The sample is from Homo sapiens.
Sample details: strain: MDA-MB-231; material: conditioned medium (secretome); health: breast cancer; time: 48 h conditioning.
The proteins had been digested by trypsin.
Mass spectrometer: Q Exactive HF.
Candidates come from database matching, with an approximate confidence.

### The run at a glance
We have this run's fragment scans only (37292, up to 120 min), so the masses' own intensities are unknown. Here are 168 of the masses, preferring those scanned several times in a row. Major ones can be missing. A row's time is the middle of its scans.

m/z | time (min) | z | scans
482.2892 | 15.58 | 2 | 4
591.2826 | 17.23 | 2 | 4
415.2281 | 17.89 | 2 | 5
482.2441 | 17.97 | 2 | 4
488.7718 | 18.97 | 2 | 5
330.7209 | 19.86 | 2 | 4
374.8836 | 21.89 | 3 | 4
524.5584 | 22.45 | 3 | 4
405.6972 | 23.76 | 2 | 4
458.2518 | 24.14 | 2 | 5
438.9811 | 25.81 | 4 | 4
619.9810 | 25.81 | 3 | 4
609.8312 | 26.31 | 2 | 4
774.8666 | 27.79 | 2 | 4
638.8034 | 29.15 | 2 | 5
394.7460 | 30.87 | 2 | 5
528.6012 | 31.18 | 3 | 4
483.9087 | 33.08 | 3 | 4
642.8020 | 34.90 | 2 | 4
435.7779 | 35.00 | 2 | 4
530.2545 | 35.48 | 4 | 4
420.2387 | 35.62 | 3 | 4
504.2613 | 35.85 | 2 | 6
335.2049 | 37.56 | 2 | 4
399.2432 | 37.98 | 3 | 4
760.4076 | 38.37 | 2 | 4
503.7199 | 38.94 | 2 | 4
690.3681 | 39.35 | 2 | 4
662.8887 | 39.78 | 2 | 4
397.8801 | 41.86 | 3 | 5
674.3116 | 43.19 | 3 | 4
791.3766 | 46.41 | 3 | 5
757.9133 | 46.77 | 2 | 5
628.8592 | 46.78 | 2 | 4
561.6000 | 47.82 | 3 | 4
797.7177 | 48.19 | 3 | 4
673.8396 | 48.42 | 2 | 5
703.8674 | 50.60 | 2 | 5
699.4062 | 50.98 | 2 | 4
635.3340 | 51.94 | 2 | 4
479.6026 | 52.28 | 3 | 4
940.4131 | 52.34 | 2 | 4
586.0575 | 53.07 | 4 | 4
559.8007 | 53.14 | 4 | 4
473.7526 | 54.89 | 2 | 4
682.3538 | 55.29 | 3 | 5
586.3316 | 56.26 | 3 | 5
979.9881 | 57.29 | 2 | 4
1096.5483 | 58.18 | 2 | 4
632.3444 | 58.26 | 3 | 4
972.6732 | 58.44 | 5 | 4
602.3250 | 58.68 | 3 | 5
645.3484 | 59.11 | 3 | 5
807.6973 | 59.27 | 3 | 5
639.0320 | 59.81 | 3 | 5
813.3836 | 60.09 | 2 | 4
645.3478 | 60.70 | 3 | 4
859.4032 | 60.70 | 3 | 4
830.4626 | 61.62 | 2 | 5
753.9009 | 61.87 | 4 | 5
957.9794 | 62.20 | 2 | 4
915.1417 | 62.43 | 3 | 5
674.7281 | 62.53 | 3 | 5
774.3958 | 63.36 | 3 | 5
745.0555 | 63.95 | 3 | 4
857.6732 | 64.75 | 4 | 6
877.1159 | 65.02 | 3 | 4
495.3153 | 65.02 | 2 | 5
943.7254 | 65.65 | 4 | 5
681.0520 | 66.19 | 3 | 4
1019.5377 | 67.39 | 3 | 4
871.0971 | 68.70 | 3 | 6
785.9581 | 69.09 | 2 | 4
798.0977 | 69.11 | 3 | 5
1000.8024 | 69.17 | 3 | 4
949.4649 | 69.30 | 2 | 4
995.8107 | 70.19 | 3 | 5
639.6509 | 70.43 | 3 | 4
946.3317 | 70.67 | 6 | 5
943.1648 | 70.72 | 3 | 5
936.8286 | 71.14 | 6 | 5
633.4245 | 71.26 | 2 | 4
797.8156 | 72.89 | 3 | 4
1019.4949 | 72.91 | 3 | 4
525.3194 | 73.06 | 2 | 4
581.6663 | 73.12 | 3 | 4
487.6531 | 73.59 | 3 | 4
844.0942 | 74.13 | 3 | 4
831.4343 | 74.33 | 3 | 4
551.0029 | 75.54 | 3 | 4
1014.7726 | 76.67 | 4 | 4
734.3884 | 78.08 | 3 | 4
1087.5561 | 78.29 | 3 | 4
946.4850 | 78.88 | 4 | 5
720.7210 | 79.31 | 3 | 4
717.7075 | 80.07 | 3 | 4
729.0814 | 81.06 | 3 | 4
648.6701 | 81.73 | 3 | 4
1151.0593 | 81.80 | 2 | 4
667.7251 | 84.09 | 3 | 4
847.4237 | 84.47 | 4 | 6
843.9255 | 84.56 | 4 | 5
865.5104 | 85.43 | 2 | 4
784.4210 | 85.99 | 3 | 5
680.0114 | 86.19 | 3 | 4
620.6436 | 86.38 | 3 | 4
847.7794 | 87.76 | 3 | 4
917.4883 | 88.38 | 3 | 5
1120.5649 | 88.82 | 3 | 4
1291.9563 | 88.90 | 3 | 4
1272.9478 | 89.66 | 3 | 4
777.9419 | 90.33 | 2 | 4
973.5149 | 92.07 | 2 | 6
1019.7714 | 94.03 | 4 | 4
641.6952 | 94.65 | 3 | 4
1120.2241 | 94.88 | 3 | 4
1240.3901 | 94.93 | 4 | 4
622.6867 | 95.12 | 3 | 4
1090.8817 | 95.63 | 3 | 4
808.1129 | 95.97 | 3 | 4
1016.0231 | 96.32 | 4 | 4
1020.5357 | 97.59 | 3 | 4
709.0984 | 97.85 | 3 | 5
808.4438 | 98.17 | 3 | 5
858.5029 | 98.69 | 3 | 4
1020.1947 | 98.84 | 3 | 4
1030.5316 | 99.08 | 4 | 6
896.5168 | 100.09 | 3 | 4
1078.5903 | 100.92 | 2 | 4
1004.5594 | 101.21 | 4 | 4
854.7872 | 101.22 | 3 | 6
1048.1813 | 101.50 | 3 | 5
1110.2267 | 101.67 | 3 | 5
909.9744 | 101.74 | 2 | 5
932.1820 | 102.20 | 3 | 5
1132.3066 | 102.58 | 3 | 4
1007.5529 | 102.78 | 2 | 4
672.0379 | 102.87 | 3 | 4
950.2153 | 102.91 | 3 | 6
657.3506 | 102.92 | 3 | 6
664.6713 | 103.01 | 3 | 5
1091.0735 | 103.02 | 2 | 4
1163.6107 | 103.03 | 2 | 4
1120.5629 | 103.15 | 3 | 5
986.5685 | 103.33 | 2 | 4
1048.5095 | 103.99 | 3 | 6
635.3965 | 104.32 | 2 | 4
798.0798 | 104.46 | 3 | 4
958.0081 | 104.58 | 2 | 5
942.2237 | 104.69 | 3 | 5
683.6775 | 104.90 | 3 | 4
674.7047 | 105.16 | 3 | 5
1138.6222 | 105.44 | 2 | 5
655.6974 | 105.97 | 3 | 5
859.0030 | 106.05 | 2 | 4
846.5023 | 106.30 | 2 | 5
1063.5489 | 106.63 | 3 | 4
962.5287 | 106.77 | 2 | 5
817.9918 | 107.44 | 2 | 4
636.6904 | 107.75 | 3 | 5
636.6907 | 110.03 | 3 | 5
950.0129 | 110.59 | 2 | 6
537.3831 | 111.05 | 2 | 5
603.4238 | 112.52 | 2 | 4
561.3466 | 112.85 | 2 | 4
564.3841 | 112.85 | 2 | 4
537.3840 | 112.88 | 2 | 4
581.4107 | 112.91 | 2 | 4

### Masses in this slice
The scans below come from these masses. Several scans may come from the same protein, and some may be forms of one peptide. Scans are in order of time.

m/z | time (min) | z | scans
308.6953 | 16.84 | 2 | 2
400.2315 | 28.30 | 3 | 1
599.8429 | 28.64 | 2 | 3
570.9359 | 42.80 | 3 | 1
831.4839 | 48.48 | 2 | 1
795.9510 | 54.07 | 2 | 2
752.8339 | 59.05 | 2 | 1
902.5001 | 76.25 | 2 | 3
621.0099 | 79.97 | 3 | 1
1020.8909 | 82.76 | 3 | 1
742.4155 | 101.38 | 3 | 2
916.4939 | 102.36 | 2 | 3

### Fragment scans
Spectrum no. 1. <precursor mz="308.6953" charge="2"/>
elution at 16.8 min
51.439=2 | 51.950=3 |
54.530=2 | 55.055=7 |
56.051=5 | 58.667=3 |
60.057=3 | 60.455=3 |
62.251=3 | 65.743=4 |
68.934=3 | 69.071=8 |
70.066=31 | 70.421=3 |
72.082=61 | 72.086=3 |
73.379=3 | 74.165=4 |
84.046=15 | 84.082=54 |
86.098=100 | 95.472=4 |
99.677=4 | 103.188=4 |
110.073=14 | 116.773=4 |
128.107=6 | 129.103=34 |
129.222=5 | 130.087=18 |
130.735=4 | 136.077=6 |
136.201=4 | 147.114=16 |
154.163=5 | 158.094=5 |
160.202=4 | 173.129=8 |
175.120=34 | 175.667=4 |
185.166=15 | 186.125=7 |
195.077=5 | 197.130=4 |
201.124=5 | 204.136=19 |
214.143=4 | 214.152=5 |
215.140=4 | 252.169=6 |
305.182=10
Fragment ions: nothing assigned
Likeliest peptide: not identified

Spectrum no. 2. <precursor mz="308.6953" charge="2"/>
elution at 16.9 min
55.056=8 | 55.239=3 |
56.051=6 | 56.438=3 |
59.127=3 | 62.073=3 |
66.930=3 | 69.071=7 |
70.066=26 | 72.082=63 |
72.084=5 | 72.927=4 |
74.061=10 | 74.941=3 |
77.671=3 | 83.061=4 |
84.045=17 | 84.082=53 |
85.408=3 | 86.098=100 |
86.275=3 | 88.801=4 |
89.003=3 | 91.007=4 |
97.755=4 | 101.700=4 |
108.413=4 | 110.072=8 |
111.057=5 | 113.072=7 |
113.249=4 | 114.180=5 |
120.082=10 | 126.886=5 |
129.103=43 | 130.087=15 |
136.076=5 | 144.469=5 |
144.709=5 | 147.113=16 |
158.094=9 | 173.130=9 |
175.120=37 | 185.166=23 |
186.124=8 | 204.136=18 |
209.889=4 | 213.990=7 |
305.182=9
Fragment ions: nothing assigned
Likeliest peptide: not identified

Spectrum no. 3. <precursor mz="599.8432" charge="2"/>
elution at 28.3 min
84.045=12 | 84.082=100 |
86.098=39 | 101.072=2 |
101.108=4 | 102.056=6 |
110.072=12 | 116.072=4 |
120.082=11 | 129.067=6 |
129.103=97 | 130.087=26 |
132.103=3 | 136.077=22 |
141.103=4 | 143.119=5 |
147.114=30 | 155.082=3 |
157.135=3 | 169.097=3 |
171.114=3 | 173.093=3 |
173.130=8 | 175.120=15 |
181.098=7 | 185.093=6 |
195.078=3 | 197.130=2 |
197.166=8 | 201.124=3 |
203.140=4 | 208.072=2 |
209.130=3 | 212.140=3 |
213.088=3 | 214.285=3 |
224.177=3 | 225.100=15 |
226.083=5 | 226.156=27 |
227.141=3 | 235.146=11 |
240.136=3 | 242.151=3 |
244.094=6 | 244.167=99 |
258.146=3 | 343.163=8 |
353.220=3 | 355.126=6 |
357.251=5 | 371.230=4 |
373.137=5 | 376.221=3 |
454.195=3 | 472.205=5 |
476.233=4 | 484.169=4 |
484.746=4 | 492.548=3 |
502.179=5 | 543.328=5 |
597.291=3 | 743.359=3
Fragment ions: [(147.11, "y1"), (244.17, "y2"), (357.25, "y3"), (371.23, "b3"), (743.36, "b6"), (129.10, "y1-H2O"), (130.09, "y1-NH3"), (226.16, "y2-H2O"), (227.14, "y2-NH3"), (224.18, "b2-H2O"), (353.22, "b3-H2O"), (597.29, "b5-NH3"), (101.11, "a1"), (343.16, "internal-NEV"), (355.13, "internal-EEN-H2O"), (373.14, "internal-EEN"), (472.21, "internal-ENEV"), (502.18, "internal-EENE"), (84.05, "Imm-E-H2O"), (84.08, "Imm-K-NH3"), (86.10, "Imm-L/I"), (102.06, "Imm-E")]
Likeliest peptide: KLEENEVIPK
Match confidence: 99%

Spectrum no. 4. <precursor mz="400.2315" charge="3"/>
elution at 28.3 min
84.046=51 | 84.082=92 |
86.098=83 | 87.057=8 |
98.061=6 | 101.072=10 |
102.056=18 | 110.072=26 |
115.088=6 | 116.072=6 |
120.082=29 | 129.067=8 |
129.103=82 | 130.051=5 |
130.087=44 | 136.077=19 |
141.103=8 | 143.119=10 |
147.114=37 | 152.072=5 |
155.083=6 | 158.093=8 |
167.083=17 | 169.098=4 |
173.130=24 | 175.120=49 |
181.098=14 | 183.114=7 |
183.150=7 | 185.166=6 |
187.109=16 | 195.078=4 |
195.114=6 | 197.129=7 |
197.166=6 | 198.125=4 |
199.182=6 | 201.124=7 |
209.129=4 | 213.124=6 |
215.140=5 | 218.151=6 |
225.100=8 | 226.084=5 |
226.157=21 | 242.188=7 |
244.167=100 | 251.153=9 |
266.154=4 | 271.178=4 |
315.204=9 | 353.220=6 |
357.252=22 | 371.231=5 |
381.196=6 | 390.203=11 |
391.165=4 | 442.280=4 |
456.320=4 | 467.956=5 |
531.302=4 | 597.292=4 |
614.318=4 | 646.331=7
Same neutral mass as scan 3, in a different charge state and at about the same time. The peaks in common include scan 3's b3, y1, y2 and y3.
Fragment ions: [(147.11, "y1"), (244.17, "y2"), (357.25, "y3"), (456.32, "y4"), (242.19, "b2"), (371.23, "b3"), (614.32, "b5"), (129.10, "y1-H2O"), (130.09, "y1-NH3"), (226.16, "y2-H2O"), (353.22, "b3-H2O"), (597.29, "b5-NH3"), (84.05, "Imm-E-H2O"), (84.08, "Imm-K-NH3"), (86.10, "Imm-L/I"), (87.06, "Imm-N"), (102.06, "Imm-E")]
Likeliest peptide: KLEENEVIPK
Match confidence: 99%

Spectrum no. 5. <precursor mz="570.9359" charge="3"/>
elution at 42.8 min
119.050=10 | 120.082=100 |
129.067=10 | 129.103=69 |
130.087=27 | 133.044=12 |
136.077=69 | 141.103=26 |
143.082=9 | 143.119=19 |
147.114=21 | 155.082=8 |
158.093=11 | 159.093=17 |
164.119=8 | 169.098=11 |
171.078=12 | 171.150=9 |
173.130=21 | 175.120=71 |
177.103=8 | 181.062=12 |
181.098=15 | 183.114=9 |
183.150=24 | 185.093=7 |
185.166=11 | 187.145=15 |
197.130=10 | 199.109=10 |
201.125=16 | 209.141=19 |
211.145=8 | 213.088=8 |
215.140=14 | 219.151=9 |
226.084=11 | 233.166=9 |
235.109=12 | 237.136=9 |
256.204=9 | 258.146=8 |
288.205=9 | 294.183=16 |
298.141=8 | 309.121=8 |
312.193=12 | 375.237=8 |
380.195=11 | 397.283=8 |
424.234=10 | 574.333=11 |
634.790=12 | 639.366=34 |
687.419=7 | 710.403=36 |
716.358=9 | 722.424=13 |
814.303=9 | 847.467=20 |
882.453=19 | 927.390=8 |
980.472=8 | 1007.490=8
Fragment ions: [(175.12, "y1"), (288.21, "y2"), (639.37, "y5"), (710.40, "y6"), (847.47, "y7"), (424.23, "y7++"), (1007.49, "y8"), (634.79, "y10++"), (158.09, "y1-NH3"), (226.08, "b2-NH3"), (120.08, "Imm-F"), (133.04, "Imm-C(cam)")]
Likeliest peptide: QNTVC[+57.0215]TC[+57.0215]HAGFFLR
Match confidence: 99%

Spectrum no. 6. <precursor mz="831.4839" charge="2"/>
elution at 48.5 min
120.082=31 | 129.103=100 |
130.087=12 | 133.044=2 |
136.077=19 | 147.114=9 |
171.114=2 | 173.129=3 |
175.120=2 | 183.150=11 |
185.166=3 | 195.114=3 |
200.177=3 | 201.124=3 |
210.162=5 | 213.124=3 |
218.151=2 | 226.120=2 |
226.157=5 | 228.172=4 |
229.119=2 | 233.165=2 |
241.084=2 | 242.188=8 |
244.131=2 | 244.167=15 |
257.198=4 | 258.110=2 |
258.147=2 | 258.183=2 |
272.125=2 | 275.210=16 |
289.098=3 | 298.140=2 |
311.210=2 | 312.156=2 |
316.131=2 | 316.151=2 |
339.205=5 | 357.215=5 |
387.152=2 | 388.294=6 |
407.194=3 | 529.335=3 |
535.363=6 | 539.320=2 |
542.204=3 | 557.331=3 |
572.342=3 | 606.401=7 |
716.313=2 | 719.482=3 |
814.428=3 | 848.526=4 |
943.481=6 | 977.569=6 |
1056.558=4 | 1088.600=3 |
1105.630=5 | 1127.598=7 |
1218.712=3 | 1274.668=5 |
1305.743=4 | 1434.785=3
Fragment ions: [(147.11, "y1"), (275.21, "y2"), (388.29, "y3"), (535.36, "y4"), (606.40, "y5"), (719.48, "y6"), (848.53, "y7"), (977.57, "y8"), (1105.63, "y9"), (1218.71, "y10"), (1305.74, "y11"), (1434.79, "y12"), (228.17, "b2"), (357.22, "b3"), (557.33, "b5"), (814.43, "b7"), (943.48, "b8"), (1056.56, "b9"), (1127.60, "b10"), (1274.67, "b11"), (129.10, "y1-H2O"), (130.09, "y1-NH3"), (257.20, "y2-H2O"), (258.18, "y2-NH3"), (1088.60, "y9-NH3"), (210.16, "b2-H2O"), (339.21, "b3-H2O"), (539.32, "b5-H2O"), (200.18, "a2"), (529.34, "a5"), (173.13, "internal-SL-CO"), (201.12, "internal-SL"), (229.12, "internal-VE"), (242.19, "internal-LK"), (258.11, "internal-QE"), (298.14, "internal-VES-H2O"), (316.15, "internal-VES"), (387.15, "internal-QEE"), (120.08, "Imm-F")]
Likeliest peptide: KVESLQEEIAFLKK
Match confidence: 99%

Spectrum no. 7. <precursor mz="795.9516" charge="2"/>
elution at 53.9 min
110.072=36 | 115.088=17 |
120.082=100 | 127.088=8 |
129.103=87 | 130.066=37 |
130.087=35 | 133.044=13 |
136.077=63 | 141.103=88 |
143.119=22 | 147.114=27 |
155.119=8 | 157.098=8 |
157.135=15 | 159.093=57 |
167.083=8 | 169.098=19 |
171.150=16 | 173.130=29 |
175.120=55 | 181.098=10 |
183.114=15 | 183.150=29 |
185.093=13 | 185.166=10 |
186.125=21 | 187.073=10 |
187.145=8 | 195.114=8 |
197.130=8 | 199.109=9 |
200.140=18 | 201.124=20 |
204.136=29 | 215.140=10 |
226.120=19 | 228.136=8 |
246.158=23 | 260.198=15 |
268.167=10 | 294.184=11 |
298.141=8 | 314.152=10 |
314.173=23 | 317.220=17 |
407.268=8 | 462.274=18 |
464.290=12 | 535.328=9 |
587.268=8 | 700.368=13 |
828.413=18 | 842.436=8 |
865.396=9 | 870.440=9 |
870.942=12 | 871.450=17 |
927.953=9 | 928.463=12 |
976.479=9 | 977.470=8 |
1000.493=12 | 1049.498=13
Fragment ions: [(147.11, "y1"), (260.20, "y2"), (407.27, "y3"), (871.45, "b7"), (1000.49, "b8"), (129.10, "y1-H2O"), (130.09, "y1-NH3"), (268.17, "b2-NH3"), (120.08, "Imm-F")]
Likeliest peptide: K[+57.0215]VESLQEEIAFLK
Match confidence: 35%

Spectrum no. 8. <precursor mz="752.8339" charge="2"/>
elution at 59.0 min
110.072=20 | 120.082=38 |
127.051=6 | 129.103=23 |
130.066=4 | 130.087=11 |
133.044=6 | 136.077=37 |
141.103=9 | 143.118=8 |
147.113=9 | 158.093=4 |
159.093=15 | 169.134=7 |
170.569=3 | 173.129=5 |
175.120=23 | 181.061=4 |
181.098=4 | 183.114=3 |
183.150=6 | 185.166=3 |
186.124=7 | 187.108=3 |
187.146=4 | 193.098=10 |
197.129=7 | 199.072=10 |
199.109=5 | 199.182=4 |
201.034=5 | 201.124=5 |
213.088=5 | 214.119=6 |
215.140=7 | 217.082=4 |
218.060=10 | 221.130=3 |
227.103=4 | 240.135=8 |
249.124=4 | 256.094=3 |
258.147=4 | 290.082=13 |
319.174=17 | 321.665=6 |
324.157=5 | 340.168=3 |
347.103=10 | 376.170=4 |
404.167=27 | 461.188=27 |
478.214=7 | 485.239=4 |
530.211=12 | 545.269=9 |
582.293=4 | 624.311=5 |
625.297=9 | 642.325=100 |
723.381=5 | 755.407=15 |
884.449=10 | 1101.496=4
Fragment ions: [(175.12, "y1"), (319.17, "y3"), (545.27, "y5"), (642.33, "y6"), (321.67, "y6++"), (755.41, "y7"), (884.45, "y8"), (1101.50, "y10"), (404.17, "b3"), (461.19, "b4"), (158.09, "y1-NH3"), (624.31, "y6-H2O"), (625.30, "y6-NH3"), (376.17, "a3"), (199.11, "internal-PE-CO"), (218.06, "internal-GC[+57.0215]"), (227.10, "internal-PE"), (290.08, "internal-C[+57.0215]E"), (324.16, "internal-PPE"), (347.10, "internal-GC[+57.0215]E"), (478.21, "internal-FLGC[+57.0215]"), (120.08, "Imm-F"), (133.04, "Imm-C(cam)")]
Likeliest peptide: C[+39.9949]FLGC[+57.0215]ELPPEGSR
Match confidence: 70%

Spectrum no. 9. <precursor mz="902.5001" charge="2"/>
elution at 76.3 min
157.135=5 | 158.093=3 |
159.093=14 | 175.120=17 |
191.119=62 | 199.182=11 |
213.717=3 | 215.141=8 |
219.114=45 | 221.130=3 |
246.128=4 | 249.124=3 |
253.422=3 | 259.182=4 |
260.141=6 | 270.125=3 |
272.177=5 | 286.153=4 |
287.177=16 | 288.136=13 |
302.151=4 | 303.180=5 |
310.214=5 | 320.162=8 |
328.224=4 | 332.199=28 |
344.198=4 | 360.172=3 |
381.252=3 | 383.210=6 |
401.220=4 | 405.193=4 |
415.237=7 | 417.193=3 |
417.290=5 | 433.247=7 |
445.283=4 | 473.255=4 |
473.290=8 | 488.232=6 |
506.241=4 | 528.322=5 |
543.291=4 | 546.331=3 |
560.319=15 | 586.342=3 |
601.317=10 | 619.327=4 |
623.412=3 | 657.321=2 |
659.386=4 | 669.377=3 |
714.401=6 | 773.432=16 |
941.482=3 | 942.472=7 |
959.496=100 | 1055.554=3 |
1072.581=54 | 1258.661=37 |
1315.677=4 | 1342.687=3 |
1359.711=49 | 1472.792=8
Fragment ions: [(175.12, "y1"), (303.18, "y2"), (473.29, "y4"), (560.32, "y5"), (659.39, "y6"), (773.43, "y7"), (959.50, "y9"), (1072.58, "y10"), (1258.66, "y11"), (1359.71, "y12"), (1472.79, "y13"), (219.11, "b2"), (332.20, "b3"), (445.28, "b4"), (546.33, "b5"), (158.09, "y1-NH3"), (286.15, "y2-NH3"), (543.29, "y5-NH3"), (941.48, "y9-H2O"), (942.47, "y9-NH3"), (1055.55, "y10-NH3"), (1342.69, "y12-NH3"), (528.32, "b5-H2O"), (714.40, "b6-H2O"), (191.12, "a2"), (417.29, "a4"), (215.14, "internal-IT"), (260.14, "internal-TW-CO"), (270.13, "internal-TW-H2O"), (288.14, "internal-TW"), (310.21, "internal-LIT-H2O"), (328.22, "internal-LIT"), (383.21, "internal-ITW-H2O"), (401.22, "internal-ITW"), (159.09, "Imm-W")]
Likeliest peptide: FALITWIGENVSGLQR
Match confidence: 99%

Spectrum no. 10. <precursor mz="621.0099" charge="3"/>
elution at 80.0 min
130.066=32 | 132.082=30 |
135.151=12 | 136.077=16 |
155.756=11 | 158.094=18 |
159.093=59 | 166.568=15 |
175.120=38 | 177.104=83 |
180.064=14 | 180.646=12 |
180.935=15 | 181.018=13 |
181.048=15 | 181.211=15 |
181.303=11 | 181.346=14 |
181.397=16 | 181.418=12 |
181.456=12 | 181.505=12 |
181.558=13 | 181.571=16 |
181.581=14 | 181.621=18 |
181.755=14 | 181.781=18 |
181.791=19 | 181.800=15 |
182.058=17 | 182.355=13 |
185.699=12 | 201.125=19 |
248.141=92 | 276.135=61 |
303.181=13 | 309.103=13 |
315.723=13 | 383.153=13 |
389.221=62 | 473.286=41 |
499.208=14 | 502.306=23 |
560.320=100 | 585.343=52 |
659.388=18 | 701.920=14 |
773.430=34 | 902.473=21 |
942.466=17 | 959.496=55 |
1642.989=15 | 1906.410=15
Relative to scan 9, the neutral mass is about 57.02 Da heavier. Shared peaks include that scan's y1, y2, y4, y5, y6, y7 and y9. Moved by the same mass: that scan's b2 to 276.14, b3 to 389.22, b4 to 502.31.
Fragment ions: [(175.12, "y1"), (303.18, "y2"), (473.29, "y4"), (560.32, "y5"), (659.39, "y6"), (773.43, "y7"), (902.47, "y8"), (959.50, "y9"), (276.14, "b2"), (389.22, "b3"), (502.31, "b4"), (158.09, "y1-NH3"), (942.47, "y9-NH3"), (585.34, "b5-H2O"), (177.10, "a1"), (248.14, "a2"), (159.09, "Imm-W")]
Likeliest peptide: [+57.0215]-FALITWIGENVSGLQR
Match confidence: 70%

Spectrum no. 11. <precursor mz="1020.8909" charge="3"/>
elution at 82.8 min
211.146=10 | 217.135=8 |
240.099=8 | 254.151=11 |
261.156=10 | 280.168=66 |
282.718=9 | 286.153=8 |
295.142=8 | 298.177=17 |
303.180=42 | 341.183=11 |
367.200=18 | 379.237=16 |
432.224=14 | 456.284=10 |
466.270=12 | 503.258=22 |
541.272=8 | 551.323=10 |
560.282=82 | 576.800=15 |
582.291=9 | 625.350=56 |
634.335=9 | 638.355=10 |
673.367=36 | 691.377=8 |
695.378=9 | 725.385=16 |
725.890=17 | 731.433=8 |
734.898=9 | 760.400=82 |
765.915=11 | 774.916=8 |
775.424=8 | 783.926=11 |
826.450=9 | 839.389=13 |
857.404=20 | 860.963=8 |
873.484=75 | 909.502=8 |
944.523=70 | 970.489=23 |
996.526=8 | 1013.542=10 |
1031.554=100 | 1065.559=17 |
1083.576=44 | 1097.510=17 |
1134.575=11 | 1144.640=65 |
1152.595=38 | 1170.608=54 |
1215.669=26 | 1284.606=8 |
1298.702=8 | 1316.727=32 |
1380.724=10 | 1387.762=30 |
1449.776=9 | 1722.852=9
Fragment ions: nothing assigned
Likeliest peptide: none found

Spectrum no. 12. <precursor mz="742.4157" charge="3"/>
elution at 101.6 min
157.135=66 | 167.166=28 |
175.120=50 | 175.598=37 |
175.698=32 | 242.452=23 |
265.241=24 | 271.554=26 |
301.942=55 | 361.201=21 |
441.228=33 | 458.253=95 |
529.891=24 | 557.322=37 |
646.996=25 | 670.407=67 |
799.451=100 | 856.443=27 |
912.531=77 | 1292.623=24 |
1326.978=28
Fragment ions: [(175.12, "y1"), (361.20, "y2"), (458.25, "y3"), (557.32, "y4"), (670.41, "y5"), (799.45, "y6"), (912.53, "y7"), (856.44, "b8"), (441.23, "y3-NH3"), (157.14, "a2")]
Likeliest peptide: ALLDSLNEVSSALLELVPWR
Match confidence: 90%

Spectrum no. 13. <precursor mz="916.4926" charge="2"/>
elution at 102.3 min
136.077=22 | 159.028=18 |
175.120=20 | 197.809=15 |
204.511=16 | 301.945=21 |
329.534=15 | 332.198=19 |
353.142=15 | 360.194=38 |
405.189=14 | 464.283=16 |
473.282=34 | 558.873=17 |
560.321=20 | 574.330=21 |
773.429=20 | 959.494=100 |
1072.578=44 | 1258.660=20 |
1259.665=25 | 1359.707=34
Compared with scan 9, the neutral mass is about 27.99 Da heavier. Recurring here: scan 9's y1, y5, y7, y9, y10 and y11. Shifted by that mass: that scan's b3 to 360.19, b5 to 574.33.
Fragment ions: [(175.12, "y1"), (560.32, "y5"), (773.43, "y7"), (959.49, "y9"), (1072.58, "y10"), (1258.66, "y11"), (360.19, "b3"), (473.28, "b4"), (574.33, "b5"), (1359.71, "b12"), (332.20, "a3"), (1259.67, "y11 iso1")]
Likeliest peptide: [+27.9949]-FALITWIGENVSGLQR
Match confidence: 85%

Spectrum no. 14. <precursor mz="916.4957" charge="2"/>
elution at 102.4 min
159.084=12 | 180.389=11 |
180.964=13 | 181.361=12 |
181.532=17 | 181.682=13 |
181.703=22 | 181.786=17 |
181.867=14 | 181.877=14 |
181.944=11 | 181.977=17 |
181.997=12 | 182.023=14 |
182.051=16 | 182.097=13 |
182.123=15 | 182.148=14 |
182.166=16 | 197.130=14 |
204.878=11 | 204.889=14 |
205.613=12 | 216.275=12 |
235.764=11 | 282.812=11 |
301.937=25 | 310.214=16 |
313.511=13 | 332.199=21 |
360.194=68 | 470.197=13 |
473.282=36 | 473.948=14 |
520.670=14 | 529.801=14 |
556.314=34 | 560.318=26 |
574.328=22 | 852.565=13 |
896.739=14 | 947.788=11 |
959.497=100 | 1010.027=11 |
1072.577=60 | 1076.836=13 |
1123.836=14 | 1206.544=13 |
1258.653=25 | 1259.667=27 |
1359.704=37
Fragment ions: [(560.32, "y5"), (959.50, "y9"), (1072.58, "y10"), (1258.65, "y11"), (360.19, "b3"), (473.28, "b4"), (574.33, "b5"), (1359.70, "b12"), (556.31, "b5-H2O"), (332.20, "a3")]
Likeliest peptide: [+27.9949]-FALITWIGENVSGLQR
Match confidence: 35%

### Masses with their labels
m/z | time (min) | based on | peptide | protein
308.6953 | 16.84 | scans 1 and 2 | unlabelled | -
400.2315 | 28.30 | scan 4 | KLEENEVIPK | SDC4
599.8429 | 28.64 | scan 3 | KLEENEVIPK | SDC4
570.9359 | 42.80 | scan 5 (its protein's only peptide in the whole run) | QNTVC[+57.0215]TC[+57.0215]HAGFFLR | TNFRSF1A (rests on one peptide)
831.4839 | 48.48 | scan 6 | KVESLQEEIAFLKK | VIM
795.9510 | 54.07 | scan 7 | K[+57.0215]VESLQEEIAFLK (only a guess) | VIM, if the peptide is right
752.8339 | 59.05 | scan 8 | C[+39.9949]FLGC[+57.0215]ELPPEGSR (uncertain) | PROCR, if the peptide is right
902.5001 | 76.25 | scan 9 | FALITWIGENVSGLQR | COTL1
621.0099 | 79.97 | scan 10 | [+57.0215]-FALITWIGENVSGLQR (uncertain) | COTL1, if the peptide is right
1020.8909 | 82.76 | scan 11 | unlabelled | -
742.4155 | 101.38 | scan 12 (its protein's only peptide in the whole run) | ALLDSLNEVSSALLELVPWR | DST (rests on one peptide)
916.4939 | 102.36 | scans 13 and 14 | [+27.9949]-FALITWIGENVSGLQR | COTL1